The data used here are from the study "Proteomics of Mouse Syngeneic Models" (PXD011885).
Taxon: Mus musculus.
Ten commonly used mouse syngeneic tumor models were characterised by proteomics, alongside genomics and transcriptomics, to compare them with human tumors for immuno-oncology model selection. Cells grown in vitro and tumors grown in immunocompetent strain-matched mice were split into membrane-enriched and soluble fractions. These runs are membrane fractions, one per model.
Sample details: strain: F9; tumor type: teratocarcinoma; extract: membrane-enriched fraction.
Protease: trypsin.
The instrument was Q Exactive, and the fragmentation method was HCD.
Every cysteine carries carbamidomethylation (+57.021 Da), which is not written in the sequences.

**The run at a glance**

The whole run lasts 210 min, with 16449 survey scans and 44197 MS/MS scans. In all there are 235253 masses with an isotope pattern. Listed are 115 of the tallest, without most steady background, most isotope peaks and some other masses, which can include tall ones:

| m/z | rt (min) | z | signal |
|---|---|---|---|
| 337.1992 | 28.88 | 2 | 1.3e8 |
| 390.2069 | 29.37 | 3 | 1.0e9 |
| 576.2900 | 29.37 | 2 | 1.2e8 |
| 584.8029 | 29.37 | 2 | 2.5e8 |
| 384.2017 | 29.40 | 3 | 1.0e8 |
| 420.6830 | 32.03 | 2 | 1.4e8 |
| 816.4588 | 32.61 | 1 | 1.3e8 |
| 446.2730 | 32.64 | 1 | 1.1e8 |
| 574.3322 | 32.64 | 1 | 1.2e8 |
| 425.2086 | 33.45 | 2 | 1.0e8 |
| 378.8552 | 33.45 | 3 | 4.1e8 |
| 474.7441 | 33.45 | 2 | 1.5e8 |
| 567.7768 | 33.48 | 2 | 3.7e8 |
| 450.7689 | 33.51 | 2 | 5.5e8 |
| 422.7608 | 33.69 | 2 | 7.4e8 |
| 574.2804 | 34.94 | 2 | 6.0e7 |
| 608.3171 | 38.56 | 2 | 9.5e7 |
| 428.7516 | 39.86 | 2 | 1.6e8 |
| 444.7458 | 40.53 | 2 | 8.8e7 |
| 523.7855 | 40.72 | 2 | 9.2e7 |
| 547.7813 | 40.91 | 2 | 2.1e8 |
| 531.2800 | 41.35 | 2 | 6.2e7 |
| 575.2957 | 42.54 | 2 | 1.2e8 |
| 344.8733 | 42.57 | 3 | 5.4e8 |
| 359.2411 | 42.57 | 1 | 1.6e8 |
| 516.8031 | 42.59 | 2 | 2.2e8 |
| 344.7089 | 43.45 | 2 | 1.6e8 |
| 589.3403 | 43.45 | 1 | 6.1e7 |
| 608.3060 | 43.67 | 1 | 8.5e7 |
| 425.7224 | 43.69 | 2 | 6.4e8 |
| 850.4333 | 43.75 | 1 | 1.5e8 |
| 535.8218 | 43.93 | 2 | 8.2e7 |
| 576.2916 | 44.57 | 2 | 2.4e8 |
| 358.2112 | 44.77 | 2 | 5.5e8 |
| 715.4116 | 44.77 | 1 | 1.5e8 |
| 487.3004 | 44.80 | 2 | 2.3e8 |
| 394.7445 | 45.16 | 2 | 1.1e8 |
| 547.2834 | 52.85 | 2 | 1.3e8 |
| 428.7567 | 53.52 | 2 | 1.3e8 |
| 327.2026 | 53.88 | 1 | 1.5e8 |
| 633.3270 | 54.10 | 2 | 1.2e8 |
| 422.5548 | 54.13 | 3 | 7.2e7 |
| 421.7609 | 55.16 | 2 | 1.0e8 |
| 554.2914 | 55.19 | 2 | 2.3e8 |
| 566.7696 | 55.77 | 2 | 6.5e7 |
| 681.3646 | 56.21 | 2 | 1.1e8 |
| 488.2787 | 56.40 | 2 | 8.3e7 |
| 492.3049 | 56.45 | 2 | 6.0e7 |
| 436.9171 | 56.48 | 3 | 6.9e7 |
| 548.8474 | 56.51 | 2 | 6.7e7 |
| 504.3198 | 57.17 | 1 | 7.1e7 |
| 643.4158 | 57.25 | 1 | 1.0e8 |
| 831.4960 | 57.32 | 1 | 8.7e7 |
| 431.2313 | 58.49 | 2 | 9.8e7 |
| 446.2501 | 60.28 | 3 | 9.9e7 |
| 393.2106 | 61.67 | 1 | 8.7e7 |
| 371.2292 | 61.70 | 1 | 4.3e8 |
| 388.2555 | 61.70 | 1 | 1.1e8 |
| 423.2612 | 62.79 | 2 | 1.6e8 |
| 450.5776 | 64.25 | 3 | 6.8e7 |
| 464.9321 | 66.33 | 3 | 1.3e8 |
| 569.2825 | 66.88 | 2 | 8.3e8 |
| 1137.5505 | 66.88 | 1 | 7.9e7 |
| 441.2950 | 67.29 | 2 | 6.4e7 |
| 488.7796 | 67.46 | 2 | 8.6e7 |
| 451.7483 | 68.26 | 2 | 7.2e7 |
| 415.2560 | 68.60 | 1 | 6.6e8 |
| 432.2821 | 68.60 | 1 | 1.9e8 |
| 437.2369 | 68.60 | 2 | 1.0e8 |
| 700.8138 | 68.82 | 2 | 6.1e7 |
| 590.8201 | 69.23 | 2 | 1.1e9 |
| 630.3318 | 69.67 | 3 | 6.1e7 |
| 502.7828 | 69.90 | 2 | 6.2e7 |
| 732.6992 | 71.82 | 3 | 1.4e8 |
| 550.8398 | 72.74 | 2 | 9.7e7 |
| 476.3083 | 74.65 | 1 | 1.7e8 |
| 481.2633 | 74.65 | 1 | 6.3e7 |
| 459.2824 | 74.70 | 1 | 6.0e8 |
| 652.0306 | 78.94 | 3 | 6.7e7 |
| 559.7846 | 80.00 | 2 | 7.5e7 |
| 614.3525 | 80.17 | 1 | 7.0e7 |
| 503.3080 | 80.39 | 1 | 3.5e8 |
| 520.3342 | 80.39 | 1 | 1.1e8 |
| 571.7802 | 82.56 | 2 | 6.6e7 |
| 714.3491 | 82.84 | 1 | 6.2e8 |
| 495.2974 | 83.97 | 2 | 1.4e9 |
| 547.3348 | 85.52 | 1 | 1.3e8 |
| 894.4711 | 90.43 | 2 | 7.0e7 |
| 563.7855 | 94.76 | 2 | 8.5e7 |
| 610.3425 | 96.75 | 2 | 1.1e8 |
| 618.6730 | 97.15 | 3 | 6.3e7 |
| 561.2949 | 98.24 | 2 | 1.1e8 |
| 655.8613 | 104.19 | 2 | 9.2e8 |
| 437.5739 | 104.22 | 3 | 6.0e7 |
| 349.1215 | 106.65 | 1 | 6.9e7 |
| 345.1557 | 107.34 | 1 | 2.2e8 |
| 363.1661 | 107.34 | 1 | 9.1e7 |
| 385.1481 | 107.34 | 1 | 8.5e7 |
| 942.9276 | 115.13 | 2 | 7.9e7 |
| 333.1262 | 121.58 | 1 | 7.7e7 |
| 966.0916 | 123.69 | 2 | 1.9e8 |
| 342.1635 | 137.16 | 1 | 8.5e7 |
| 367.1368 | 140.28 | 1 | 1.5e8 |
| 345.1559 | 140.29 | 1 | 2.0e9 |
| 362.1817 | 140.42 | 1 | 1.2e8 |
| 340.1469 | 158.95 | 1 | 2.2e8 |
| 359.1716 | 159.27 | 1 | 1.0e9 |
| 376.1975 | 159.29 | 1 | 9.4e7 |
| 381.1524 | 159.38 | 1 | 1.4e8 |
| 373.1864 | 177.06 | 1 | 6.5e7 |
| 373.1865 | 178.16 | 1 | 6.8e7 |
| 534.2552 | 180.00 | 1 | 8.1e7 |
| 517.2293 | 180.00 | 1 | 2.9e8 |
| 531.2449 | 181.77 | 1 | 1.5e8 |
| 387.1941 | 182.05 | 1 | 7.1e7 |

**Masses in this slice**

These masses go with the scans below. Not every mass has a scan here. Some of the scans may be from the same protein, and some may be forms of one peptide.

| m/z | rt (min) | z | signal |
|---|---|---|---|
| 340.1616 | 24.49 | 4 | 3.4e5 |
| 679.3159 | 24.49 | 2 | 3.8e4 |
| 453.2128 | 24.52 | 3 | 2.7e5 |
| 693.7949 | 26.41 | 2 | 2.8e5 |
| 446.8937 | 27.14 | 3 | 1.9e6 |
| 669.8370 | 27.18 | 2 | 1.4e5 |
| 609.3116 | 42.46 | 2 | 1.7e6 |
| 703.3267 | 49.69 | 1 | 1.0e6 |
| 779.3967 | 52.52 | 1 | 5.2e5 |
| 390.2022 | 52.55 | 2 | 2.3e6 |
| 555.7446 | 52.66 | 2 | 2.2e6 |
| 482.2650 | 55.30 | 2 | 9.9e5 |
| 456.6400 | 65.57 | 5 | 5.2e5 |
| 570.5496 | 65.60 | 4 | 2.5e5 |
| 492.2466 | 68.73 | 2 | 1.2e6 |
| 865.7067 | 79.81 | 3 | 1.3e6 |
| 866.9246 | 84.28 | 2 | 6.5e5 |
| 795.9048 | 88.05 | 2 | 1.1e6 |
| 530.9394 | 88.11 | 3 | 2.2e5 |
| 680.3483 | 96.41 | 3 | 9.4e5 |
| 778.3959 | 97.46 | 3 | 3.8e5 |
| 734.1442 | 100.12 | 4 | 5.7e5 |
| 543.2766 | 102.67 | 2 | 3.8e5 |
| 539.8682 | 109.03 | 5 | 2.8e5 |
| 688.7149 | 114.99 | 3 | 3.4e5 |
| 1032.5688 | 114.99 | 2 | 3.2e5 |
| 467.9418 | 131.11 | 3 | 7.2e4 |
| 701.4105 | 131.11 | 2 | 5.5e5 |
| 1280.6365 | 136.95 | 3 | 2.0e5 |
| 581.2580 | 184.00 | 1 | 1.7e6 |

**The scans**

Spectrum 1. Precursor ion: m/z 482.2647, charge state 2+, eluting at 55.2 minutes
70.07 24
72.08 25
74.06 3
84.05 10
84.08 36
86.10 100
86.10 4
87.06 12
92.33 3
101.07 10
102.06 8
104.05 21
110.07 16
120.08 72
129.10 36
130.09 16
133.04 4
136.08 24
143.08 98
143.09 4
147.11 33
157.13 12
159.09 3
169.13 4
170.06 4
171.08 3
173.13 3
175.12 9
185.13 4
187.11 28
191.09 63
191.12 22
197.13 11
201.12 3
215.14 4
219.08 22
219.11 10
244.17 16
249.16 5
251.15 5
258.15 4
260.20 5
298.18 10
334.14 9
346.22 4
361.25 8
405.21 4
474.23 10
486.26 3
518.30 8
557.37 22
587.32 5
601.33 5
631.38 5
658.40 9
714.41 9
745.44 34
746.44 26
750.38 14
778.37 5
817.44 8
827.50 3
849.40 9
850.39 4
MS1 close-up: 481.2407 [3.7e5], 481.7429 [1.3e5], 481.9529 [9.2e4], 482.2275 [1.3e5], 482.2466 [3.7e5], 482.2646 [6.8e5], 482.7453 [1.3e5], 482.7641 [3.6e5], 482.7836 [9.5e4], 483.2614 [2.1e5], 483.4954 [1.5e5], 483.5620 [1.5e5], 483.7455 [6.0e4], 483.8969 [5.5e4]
Potential peptides:
- SMSTPVTLK [almost certain]
From: Acyl-coenzyme A thioesterase 9, mitochondrial (Acot9, Q9R0X4) (or a close relative)
Labelled peaks:
70.07: immonium P
72.08: immonium V
74.06: immonium T
84.08: immonium K-NH3
86.10: immonium L/I
104.05: immonium M
129.10: y1-H2O+
130.09: y1-NH3+
147.11: y1+
191.09: a2+
219.08: b2+
260.20: y2+
298.18: int TPV
361.25: y3+
557.37: y5+
745.44: y7+

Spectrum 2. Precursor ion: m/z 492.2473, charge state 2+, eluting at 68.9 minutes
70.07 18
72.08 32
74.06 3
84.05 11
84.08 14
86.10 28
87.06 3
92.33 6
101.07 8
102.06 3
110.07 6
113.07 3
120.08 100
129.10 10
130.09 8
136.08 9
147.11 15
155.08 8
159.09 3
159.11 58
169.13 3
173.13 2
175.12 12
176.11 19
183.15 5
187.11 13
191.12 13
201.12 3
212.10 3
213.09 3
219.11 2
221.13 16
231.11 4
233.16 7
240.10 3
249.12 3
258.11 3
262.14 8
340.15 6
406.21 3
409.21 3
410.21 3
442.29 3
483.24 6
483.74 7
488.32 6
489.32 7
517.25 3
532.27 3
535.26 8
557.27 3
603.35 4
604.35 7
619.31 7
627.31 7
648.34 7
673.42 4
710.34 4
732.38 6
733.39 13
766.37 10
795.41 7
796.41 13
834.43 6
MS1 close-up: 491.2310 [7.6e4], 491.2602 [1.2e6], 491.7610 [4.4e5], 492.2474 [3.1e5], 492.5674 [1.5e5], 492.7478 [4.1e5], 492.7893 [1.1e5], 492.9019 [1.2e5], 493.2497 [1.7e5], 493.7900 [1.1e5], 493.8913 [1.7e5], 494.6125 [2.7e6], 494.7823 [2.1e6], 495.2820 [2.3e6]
Potential peptides:
- QEVAFFDK [more likely than not]
From: ATP-binding cassette sub-family B member 10, mitochondrial (Abcb10, Q9JI39), if the peptide is right
Labelled peaks:
72.08: immonium V
84.05: immonium E-H2O
84.08: immonium K-NH3
101.07: a1+
102.06: immonium E
120.08: immonium F
129.10: y1-H2O+
130.09: y1-NH3+
147.11: y1+
240.10: b2-H2O+
258.11: b2+
262.14: y2+
340.15: b3-NH3+
409.21: y3+
410.21: b4-H2O+
483.24: precursor-H2O++
483.74: precursor-H2O++ isotope
557.27: b5-H2O+
627.31: y5+

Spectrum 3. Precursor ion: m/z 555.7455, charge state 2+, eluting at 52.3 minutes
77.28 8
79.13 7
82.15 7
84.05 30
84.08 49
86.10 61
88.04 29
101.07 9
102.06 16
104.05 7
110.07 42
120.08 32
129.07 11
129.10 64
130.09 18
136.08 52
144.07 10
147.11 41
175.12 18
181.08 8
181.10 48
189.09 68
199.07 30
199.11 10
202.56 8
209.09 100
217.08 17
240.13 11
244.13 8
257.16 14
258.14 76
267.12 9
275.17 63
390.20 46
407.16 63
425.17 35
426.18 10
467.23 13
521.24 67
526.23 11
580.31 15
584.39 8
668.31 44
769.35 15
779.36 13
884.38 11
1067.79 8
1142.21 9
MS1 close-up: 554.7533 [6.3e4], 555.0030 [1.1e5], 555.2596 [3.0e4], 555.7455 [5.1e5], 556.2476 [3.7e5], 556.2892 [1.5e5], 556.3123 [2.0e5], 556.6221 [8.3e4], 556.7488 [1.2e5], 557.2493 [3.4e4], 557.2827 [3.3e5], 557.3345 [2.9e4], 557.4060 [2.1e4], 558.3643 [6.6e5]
Potential peptides:
- EPDTFMDQK [almost certain]
From: Cadherin-1 (Cdh1, P09803)
Labelled peaks:
84.05: immonium E-H2O
84.08: immonium K-NH3
88.04: immonium D
101.07: immonium Q
102.06: a1+
104.05: immonium M
120.08: immonium F
129.10: y1-H2O+
130.09: y1-NH3+
147.11: y1+
189.09: int DT-CO
199.07: int DT-H2O
199.11: a2+
209.09: b2-H2O+
217.08: int DT
257.16: y2-H2O+
258.14: y2-NH3+
275.17: y2+
390.20: y3+
425.17: b4-H2O+
521.24: y4+
668.31: y5+
769.35: y6+
884.38: y7+

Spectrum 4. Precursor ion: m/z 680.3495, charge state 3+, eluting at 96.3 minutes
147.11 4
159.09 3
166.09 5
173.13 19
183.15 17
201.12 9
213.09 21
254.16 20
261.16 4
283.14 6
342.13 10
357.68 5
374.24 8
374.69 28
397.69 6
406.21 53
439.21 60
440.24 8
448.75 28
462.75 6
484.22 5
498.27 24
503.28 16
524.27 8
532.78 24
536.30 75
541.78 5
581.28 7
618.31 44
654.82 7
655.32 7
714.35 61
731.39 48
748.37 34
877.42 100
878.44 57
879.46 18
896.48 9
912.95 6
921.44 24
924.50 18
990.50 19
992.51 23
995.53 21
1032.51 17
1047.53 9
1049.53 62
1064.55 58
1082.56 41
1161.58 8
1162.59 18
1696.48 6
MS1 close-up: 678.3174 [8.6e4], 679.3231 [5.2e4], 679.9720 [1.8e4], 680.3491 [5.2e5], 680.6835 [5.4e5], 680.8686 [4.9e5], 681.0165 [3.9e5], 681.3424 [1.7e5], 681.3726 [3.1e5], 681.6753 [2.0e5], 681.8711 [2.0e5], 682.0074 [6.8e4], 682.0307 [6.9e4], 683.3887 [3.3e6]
Potential peptides:
- PRPANPDEIGNFIDENLK [almost certain]
From: Cadherin-1 (Cdh1, P09803)
Labelled peaks:
147.11: y1+
213.09: int PD
254.16: b2+
261.16: int FI
342.13: int PDE
374.24: y3+
374.69: b7++
439.21: b8++
503.28: y4+
524.27: b10++
536.30: b5+
581.28: b11++
618.31: y5+
654.82: b12++
655.32: b12++ isotope
731.39: y6+
748.37: b7+
877.42: b8+
990.50: b9+
992.51: y8+
1032.51: y9-NH3+
1047.53: b10+
1049.53: y9+
1161.58: b11+

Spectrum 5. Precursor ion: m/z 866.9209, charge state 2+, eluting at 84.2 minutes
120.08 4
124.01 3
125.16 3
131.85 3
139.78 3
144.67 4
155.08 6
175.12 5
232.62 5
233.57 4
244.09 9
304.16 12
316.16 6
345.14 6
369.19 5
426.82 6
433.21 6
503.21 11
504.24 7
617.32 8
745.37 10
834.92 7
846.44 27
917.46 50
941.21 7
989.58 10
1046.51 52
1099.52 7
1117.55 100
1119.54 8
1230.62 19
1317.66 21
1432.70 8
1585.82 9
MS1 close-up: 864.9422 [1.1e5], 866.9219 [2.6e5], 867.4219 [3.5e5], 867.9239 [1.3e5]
Potential peptides:
- ATQDSLAEATQLAEER [highly likely]
From: ATP-binding cassette sub-family B member 10, mitochondrial (Abcb10, Q9JI39)
Labelled peaks:
155.08: b2-H2O+
175.12: y1+
244.09: int QD
304.16: y2+
345.14: int TQD
433.21: y3+
503.21: b5+
504.24: y4+
617.32: y5+
846.44: y7+
917.46: y8+
1046.51: y9+
1117.55: y10+
1230.62: y11+
1317.66: y12+
1432.70: y13+

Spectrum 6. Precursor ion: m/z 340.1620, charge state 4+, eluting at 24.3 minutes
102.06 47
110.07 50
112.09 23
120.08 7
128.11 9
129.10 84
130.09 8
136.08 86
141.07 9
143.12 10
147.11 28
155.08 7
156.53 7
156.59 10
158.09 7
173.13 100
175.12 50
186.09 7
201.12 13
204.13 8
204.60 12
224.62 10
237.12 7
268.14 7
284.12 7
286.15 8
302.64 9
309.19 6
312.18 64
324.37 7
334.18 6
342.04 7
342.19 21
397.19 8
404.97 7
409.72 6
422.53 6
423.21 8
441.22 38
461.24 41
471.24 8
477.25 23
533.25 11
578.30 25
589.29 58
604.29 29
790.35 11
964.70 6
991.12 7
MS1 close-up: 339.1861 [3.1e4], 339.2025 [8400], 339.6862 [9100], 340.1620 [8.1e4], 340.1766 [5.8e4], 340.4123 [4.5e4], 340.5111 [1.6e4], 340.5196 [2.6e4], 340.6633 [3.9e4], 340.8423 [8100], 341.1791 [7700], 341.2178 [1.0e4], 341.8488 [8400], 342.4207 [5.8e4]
Potential peptides:
- GQREPGEYEHR [almost certain]
From: Cell surface glycoprotein MUC18 (Mcam, Q8R2Y2)
Labelled peaks:
102.06: immonium E
110.07: immonium H
112.09: immonium R-NH3
136.08: immonium Y
156.59: y2++
158.09: a2+
175.12: y1+
186.09: b2+
284.12: int EPG
302.64: y4++
312.18: y2+
342.19: b3+
423.21: y3-H2O+
441.22: y3+
471.24: b4+
604.29: y4+
790.35: y6+

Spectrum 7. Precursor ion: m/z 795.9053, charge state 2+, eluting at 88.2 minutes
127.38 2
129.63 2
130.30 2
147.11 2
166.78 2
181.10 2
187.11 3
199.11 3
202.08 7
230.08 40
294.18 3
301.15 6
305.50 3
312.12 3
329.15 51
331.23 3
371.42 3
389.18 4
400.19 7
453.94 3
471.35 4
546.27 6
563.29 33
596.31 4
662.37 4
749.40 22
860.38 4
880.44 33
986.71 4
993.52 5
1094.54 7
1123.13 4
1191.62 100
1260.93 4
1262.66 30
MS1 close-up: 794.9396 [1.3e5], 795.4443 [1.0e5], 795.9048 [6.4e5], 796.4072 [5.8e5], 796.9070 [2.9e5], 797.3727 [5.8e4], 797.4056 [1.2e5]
Potential peptides:
- NDVAPTLMSVPQYR [almost certain]
From: Cadherin-1 (Cdh1, P09803)
Labelled peaks:
181.10: int PT-H2O
187.11: int SV
199.11: int PT
202.08: a2+
230.08: b2+
301.15: a3+
312.12: b3-NH3+
329.15: b3+
389.18: int PQY
400.19: b4+
546.27: y4-NH3+
563.29: y4+
596.31: y10++
662.37: y5+
749.40: y6+
880.44: y7+
993.52: y8+
1191.62: y10+
1262.66: y11+

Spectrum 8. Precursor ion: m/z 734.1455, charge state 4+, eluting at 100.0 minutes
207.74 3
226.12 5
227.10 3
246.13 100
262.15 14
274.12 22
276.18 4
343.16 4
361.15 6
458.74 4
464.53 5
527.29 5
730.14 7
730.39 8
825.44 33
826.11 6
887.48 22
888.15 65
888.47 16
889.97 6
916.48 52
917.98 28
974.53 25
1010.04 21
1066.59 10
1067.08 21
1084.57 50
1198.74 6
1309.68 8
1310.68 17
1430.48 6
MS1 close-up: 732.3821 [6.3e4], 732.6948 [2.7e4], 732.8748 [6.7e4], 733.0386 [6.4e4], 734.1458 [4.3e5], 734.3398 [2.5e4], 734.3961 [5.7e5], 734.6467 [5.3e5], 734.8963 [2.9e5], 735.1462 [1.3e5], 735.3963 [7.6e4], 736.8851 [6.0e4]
Potential peptides:
- CLSVENVLALGKPDKPQPAPESVLESR [highly likely]
From: Zinc transporter ZIP4 (Slc39a4, Q78IQ7)
Labelled peaks:
226.12: int PQ
227.10: int PE
246.13: a2+
262.15: y2+
274.12: b2+
343.16: int VEN
361.15: b3+
458.74: y8++
825.44: y15++
887.48: y25+++
916.48: y8+
917.98: y17++
974.53: y18++
1010.04: y19++
1066.59: y20++
1067.08: y20++ isotope
1084.57: y10+
1309.68: y12+

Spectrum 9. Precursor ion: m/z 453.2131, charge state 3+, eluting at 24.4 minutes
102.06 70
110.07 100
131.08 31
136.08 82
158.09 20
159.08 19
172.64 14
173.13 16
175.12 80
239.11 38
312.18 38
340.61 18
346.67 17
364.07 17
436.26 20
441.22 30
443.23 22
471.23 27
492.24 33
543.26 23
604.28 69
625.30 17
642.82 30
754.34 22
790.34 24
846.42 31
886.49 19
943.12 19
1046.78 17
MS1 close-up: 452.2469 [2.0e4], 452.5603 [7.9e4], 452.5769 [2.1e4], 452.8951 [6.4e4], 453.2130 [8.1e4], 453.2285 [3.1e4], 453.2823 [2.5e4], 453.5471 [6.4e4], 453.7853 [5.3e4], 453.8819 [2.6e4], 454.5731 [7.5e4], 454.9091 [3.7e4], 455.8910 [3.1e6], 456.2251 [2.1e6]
Same neutral mass as scan 6, in a different charge state and at about the same time. Shared peaks include that scan's b4+, y1+, y2+, y3+, y4+ and y6+.
Potential peptides:
- GQREPGEYEHR [almost certain]
From: Cell surface glycoprotein MUC18 (Mcam, Q8R2Y2)
Labelled peaks:
102.06: immonium E
110.07: immonium H
136.08: immonium Y
158.09: a2+
175.12: y1+
312.18: y2+
441.22: y3+
443.23: a4+
471.23: b4+
604.28: y4+
625.30: b6+
754.34: b7+
790.34: y6+

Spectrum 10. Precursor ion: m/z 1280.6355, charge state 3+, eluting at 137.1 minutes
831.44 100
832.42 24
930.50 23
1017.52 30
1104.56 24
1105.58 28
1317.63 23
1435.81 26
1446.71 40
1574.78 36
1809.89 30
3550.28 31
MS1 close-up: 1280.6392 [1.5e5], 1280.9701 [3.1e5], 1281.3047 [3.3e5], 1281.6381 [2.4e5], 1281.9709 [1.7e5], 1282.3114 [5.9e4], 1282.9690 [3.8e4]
Potential peptides:
- IGTVSQEPVLFSCSVAENIAYGADNLSSVTAQQVER [about even]
From: ATP-binding cassette sub-family B member 10, mitochondrial (Abcb10, Q9JI39), if the peptide is right
Labelled peaks:
831.44: y7+
930.50: y8+
1017.52: y9+
1104.56: y10+
1446.71: y13+
1574.78: y15+

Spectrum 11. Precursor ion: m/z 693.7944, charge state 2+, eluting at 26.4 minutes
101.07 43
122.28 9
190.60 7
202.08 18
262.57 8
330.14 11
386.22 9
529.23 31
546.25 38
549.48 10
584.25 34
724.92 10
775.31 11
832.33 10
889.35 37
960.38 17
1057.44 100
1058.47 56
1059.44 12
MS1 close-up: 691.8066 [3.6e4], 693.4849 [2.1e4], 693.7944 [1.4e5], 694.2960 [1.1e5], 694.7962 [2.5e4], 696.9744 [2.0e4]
Potential peptides:
- SNQPAGGGGDCPGGR [almost certain]
From: Tomoregulin-1 (Tmeff1, Q6PFE7)
Labelled peaks:
101.07: immonium Q
202.08: b2+
330.14: b3+
386.22: y4+
529.23: y12++
546.25: y5+
584.25: y13-H2O++
775.31: y8+
832.33: y9+
889.35: y10+
960.38: y11+
1057.44: y12+

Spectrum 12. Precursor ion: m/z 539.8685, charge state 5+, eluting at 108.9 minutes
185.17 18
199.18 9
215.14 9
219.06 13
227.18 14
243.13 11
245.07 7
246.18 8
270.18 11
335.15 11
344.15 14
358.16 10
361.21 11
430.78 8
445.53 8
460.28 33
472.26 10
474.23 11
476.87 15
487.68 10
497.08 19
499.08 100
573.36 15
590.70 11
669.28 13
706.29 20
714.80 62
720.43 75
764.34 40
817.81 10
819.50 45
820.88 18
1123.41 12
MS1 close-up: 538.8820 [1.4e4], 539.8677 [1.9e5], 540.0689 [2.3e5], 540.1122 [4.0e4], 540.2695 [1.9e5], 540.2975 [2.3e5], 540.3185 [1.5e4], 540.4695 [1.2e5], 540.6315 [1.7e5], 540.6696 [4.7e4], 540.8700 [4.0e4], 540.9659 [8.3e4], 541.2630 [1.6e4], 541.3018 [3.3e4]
Potential peptides:
- ILEDLDSLGVLVCYMHNHNHSTK [about even]
From: Acyl-coenzyme A thioesterase 9, mitochondrial (Acot9, Q9R0X4), if the peptide is right
Labelled peaks:
199.18: a2+
227.18: b2+
270.18: int LGV
358.16: int LED
472.26: y4+
476.87: y11+++
706.29: y11-NH3++
714.80: y11++
764.34: y12++
820.88: y13++

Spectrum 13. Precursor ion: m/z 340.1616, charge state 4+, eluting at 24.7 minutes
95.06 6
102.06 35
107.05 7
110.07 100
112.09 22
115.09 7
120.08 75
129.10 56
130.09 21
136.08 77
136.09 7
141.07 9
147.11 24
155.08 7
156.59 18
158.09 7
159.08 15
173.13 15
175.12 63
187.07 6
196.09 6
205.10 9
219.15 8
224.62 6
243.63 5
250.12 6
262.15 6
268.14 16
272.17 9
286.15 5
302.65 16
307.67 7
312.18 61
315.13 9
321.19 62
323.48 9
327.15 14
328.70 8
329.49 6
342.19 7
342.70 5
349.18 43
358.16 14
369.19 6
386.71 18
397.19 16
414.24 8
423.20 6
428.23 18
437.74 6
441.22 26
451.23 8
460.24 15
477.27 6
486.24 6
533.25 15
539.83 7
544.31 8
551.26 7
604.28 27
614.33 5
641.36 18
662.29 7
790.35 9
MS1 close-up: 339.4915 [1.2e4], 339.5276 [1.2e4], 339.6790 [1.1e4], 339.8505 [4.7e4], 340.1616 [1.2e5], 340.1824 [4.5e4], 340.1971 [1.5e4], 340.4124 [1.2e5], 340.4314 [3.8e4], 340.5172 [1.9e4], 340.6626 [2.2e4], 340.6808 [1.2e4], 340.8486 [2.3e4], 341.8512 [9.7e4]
Same neutral mass as scan 9, at another charge and at about the same time. Shared peaks include scan 9's y1+, y2+, y3+, y4+ and y6+.
Potential peptides:
- GQREPGEYEHR [almost certain]
From: Cell surface glycoprotein MUC18 (Mcam, Q8R2Y2)
Labelled peaks:
102.06: immonium E
110.07: immonium H
112.09: immonium R-NH3
136.08: immonium Y
156.59: y2++
158.09: a2+
175.12: y1+
302.65: y4++
312.18: y2+
342.19: b3+
358.16: y5-H2O++
441.22: y3+
551.26: b5-NH3+
604.28: y4+
790.35: y6+

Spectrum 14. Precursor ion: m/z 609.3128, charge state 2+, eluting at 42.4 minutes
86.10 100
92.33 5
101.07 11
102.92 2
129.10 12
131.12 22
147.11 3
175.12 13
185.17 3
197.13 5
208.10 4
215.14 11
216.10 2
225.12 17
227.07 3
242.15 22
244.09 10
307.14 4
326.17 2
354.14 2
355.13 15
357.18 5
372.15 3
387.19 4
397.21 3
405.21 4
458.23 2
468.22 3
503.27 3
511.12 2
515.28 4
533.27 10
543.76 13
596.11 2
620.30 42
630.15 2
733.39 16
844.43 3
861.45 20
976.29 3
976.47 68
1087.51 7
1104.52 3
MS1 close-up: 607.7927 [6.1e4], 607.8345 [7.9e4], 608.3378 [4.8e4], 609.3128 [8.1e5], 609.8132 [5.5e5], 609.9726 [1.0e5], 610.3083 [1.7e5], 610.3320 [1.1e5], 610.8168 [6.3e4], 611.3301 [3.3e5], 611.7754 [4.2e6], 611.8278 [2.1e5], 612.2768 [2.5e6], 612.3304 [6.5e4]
Potential peptides:
- IQDQLSQTER [almost certain]
From: Zinc transporter ZIP4 (Slc39a4, Q78IQ7)
Labelled peaks:
86.10: immonium L/I
101.07: immonium Q
175.12: y1+
216.10: int SQ
225.12: b2-NH3+
242.15: b2+
244.09: int QD
357.18: b3+
372.15: int QDQ
405.21: y3+
533.27: y4+
543.76: y9-H2O++
620.30: y5+
733.39: y6+
861.45: y7+
976.47: y8+
1087.51: y9-NH3+

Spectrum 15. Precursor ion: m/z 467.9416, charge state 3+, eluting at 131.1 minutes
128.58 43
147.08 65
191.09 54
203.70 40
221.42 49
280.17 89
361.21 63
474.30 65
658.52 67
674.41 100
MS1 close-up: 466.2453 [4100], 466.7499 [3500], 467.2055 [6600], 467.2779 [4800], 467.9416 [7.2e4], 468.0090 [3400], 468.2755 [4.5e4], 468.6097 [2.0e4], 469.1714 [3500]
Potential peptides:
- MSPLSIVTVLVDK [highly likely]
From: Acyl-coenzyme A thioesterase 9, mitochondrial (Acot9, Q9R0X4)
Labelled peaks:
191.09: a2+
361.21: y3+
474.30: y4+
674.41: y6+

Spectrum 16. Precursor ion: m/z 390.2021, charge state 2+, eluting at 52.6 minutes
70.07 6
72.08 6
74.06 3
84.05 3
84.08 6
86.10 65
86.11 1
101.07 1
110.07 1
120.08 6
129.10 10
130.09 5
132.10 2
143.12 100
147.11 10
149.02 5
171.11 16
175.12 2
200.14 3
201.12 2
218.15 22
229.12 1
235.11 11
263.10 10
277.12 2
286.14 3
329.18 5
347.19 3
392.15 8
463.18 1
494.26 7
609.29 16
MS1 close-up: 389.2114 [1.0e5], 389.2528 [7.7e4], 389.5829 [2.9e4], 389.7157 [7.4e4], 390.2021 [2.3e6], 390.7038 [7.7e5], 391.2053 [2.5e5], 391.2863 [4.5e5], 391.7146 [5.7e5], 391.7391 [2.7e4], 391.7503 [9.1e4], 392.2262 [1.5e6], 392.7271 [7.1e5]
Potential peptides:
- GLDFEAK [almost certain]
From: Cadherin-1 (Cdh1, P09803)
Labelled peaks:
84.05: immonium E-H2O
84.08: immonium K-NH3
86.10: immonium L/I
120.08: immonium F
129.10: y1-H2O+
130.09: y1-NH3+
143.12: a2+
147.11: y1+
171.11: b2+
200.14: y2-H2O+
201.12: y2-NH3+
218.15: y2+
229.12: int LD
235.11: int DF-CO
263.10: int DF
277.12: int FE
286.14: b3+
329.18: y3-H2O+
347.19: y3+
392.15: int DFE
463.18: int DFEA
494.26: y4+
609.29: y5+

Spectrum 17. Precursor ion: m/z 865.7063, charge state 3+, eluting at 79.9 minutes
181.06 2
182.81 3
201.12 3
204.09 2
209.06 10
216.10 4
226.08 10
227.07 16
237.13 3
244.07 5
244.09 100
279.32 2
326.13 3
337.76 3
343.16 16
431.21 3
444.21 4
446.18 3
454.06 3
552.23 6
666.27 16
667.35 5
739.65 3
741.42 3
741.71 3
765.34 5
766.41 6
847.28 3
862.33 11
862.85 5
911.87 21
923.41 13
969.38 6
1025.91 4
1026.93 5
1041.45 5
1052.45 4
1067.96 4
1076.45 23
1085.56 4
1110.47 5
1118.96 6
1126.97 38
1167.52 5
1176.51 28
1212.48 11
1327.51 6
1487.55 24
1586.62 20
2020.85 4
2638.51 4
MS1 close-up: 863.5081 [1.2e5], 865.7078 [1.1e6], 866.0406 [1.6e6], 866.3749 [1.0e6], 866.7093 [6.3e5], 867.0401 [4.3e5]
Potential peptides:
- DQVTTLDVHVCDCEGTVNNCMK [almost certain]
From: Cadherin-1 (Cdh1, P09803)
Labelled peaks:
201.12: int VT
216.10: a2+
226.08: b2-H2O+
227.07: b2-NH3+
237.13: int VH
244.09: b2+
326.13: b3-NH3+
343.16: b3+
431.21: int TTLD
444.21: b4+
552.23: y4+
666.27: y5+
765.34: y6+
862.33: y14++
911.87: y15++
923.41: y8+
969.38: y16++
1025.91: y17++
1052.45: y9+
1067.96: y18-NH3++
1076.45: y18++
1126.97: y19++
1167.52: y20-H2O++
1176.51: y20++
1212.48: y10+
1327.51: y11+
1487.55: y12+
1586.62: y13+

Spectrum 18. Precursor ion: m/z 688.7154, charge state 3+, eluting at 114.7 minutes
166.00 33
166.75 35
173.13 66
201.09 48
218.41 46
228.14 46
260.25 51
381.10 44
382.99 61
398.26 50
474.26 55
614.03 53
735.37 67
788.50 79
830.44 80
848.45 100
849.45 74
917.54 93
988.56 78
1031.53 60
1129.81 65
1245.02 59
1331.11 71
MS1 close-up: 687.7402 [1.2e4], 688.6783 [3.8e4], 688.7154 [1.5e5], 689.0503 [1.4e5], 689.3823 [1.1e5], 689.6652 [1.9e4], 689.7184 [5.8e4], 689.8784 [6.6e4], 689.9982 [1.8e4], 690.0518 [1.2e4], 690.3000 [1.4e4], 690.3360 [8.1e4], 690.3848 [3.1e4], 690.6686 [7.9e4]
Potential peptides:
- QPVPTPDLVEAEVGSTALLK [highly likely]
From: Cell surface glycoprotein MUC18 (Mcam, Q8R2Y2)
Labelled peaks:
735.37: b7+
788.50: y8+
830.44: b8-H2O+
848.45: b8+
917.54: y9+

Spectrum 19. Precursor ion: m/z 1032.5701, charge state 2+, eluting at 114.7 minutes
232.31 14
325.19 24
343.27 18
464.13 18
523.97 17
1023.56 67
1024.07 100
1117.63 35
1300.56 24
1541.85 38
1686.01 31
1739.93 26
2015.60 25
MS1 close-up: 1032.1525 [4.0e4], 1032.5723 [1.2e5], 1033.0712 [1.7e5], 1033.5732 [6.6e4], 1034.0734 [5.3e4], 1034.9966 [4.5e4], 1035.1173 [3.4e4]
Potential peptides:
- QPVPTPDLVEAEVGSTALLK [about even]
From: Cell surface glycoprotein MUC18 (Mcam, Q8R2Y2), if the peptide is right
Labelled peaks:
325.19: b3+
1023.56: precursor-H2O++
1024.07: precursor-NH3++
1117.63: y11+
1541.85: y15+
1739.93: y17+

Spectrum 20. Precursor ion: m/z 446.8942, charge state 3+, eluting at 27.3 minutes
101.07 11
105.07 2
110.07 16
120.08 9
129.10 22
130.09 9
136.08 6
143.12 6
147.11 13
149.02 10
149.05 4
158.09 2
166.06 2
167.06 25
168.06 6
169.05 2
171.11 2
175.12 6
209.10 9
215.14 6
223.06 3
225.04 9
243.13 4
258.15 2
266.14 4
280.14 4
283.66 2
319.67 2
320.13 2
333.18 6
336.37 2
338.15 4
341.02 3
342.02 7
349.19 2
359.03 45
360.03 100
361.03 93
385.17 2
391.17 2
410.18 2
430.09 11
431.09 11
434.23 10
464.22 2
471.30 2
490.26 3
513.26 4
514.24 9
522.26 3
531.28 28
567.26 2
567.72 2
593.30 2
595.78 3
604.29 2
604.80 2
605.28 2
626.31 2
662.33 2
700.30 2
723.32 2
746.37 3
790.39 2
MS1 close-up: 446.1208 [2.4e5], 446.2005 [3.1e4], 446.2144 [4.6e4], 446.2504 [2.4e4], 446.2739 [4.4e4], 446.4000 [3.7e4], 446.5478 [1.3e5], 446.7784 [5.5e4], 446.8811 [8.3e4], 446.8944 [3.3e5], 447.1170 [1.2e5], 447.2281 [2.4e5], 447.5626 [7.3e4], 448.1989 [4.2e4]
Potential peptides:
- IEAHAASQPTGEK [almost certain]
From: Zinc transporter ZIP4 (Slc39a4, Q78IQ7)
Labelled peaks:
101.07: immonium Q
110.07: immonium H
129.10: y1-H2O+
130.09: y1-NH3+
147.11: y1+
209.10: y4-NH3++
215.14: a2+
243.13: b2+
258.15: y2-H2O+
266.14: y5++
280.14: int AHA
320.13: int EAH-H2O
333.18: y3+
338.15: int EAH
385.17: int PTGE
434.23: y4+
513.26: y10++
522.26: b5+
531.28: y5+
593.30: b6+
604.29: y12-H2O++
662.33: b7-H2O+
746.37: y7+
790.39: b8-H2O+

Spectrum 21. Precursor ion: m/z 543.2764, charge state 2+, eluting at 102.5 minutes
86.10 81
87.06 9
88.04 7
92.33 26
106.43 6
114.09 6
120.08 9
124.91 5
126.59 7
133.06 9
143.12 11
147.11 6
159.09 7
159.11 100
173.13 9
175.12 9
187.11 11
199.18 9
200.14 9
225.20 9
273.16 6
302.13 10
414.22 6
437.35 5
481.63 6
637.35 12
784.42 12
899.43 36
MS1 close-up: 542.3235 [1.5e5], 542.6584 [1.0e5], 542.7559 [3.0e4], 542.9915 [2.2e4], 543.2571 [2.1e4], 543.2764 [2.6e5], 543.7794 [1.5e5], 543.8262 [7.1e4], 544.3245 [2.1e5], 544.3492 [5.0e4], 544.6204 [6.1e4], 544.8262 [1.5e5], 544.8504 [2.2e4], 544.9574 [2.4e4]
Potential peptides:
- SVDFYWLR [almost certain]
From: Large ribosomal subunit protein mL65 (Mrps30, Q9D0G0)
Labelled peaks:
86.10: immonium L/I
88.04: immonium D
120.08: immonium F
159.09: immonium W
159.11: a2+
175.12: y1+
187.11: b2+
302.13: b3+
637.35: y4+
784.42: y5+
899.43: y6+

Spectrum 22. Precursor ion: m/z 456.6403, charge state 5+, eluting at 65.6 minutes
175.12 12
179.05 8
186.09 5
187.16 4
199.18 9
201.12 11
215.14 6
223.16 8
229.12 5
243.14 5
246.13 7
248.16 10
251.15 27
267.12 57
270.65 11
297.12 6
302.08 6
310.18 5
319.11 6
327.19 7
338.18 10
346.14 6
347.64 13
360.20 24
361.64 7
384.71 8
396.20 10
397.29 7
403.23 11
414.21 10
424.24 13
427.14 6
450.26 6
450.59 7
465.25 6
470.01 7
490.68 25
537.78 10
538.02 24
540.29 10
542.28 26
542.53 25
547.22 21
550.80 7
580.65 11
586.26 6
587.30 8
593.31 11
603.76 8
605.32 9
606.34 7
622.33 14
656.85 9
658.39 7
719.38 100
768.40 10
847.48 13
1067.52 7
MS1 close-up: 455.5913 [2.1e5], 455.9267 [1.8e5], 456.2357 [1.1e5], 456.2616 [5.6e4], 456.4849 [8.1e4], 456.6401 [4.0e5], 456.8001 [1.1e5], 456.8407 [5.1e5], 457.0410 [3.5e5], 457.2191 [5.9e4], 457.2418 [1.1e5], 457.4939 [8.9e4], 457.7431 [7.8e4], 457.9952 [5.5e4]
Potential peptides:
- ICEHGTHEELLLKPNGLYR [almost certain]
From: ATP-binding cassette sub-family B member 10, mitochondrial (Abcb10, Q9JI39)
Labelled peaks:
175.12: y1+
246.13: a2+
338.18: y2+
360.20: y6++
424.24: y7++
547.22: b9++
580.65: y15+++
603.76: b10++
622.33: y5+
658.39: y11++
719.38: y6+
847.48: y7+

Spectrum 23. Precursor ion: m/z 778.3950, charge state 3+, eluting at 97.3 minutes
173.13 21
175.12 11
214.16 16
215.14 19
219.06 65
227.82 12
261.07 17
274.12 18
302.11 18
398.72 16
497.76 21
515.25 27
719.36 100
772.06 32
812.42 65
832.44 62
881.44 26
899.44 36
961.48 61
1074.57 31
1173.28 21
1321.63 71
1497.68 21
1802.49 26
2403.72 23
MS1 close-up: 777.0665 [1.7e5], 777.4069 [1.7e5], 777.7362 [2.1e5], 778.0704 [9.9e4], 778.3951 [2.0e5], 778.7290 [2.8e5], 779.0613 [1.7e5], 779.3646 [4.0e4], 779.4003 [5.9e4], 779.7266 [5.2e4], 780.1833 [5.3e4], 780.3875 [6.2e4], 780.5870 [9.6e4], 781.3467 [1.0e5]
Potential peptides:
- DAEKAPTVSISCLELSENLEK [highly likely]
From: Proton-coupled zinc antiporter SLC30A1 (Slc30a1, Q60738)
Labelled peaks:
274.12: int CL
497.76: b10-H2O++
515.25: b5+
719.36: y6+
812.42: b8+
832.44: y7+
881.44: b9-H2O+
899.44: b9+
961.48: y8+
1074.57: y9+
1321.63: y11+

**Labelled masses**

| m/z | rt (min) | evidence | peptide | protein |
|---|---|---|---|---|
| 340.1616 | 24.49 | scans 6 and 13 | GQREPGEYEHR | Mcam |
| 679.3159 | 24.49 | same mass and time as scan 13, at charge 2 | GQREPGEYEHR | Mcam |
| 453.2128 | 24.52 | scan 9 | GQREPGEYEHR | Mcam |
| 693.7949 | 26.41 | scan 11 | SNQPAGGGGDCPGGR | Tmeff1 |
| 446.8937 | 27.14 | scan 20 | IEAHAASQPTGEK | Slc39a4 |
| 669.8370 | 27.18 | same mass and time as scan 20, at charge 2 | IEAHAASQPTGEK | Slc39a4 |
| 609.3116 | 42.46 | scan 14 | IQDQLSQTER | Slc39a4 |
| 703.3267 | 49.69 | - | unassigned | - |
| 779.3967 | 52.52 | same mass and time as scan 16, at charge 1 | GLDFEAK | Cdh1 |
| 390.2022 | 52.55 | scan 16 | GLDFEAK | Cdh1 |
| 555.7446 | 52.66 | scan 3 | EPDTFMDQK | Cdh1 |
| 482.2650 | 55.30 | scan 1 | SMSTPVTLK | Acot9 (or a close relative) |
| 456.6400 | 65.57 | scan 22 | ICEHGTHEELLLKPNGLYR | Abcb10 |
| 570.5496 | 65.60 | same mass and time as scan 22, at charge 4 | ICEHGTHEELLLKPNGLYR | Abcb10 |
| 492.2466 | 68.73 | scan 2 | QEVAFFDK (uncertain) | Abcb10, if the peptide is right |
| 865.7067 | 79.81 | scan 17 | DQVTTLDVHVCDCEGTVNNCMK | Cdh1 |
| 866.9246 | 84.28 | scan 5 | ATQDSLAEATQLAEER | Abcb10 |
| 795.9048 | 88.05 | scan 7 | NDVAPTLMSVPQYR | Cdh1 |
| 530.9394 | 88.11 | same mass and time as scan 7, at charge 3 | NDVAPTLMSVPQYR | Cdh1 |
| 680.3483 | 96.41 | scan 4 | PRPANPDEIGNFIDENLK | Cdh1 |
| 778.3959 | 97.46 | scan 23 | DAEKAPTVSISCLELSENLEK | Slc30a1 |
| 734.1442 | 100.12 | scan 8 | CLSVENVLALGKPDKPQPAPESVLESR | Slc39a4 |
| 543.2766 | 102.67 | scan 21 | SVDFYWLR | Mrps30 |
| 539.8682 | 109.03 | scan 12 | ILEDLDSLGVLVCYMHNHNHSTK (uncertain) | Acot9, if the peptide is right |
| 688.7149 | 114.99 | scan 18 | QPVPTPDLVEAEVGSTALLK | Mcam |
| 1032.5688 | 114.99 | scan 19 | QPVPTPDLVEAEVGSTALLK (uncertain) | Mcam, if the peptide is right |
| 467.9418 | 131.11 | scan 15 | MSPLSIVTVLVDK | Acot9 |
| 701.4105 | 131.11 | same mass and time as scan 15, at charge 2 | MSPLSIVTVLVDK | Acot9 |
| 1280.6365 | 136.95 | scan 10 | IGTVSQEPVLFSCSVAENIAYGADNLSSVTAQQVER (uncertain) | Abcb10, if the peptide is right |
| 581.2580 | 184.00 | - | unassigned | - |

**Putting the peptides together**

- Scans 1 and 15: 2 peptides of Acyl-coenzyme A thioesterase 9, mitochondrial (Acot9, Q9R0X4). These scans cover residues 138-150 and 424-432 of its 439 residues. 1 of the peptides could also come from a close relative. Scan 12 may belong here too.
- Scans 3, 4, 7, 16 and 17: 5 peptides of Cadherin-1 (Cdh1, P09803). These scans cover residues 443-449, 514-522, 678-699 and 787-818 of its 884 residues.
- Scans 5 and 22: 2 peptides of ATP-binding cassette sub-family B member 10, mitochondrial (Abcb10, Q9JI39). These scans cover residues 307-322 and 674-692 of its 715 residues. Scans 2 and 10 may belong here too.
- Scans 6, 9, 13 and 18: 2 peptides of Cell surface glycoprotein MUC18 (Mcam, Q8R2Y2). These scans cover residues 30-49 and 83-93 of its 648 residues. Scan 19 may belong here too.
- Scans 8, 14 and 20: 3 peptides of Zinc transporter ZIP4 (Slc39a4, Q78IQ7). These scans cover residues 64-90, 146-158 and 327-336 of its 660 residues.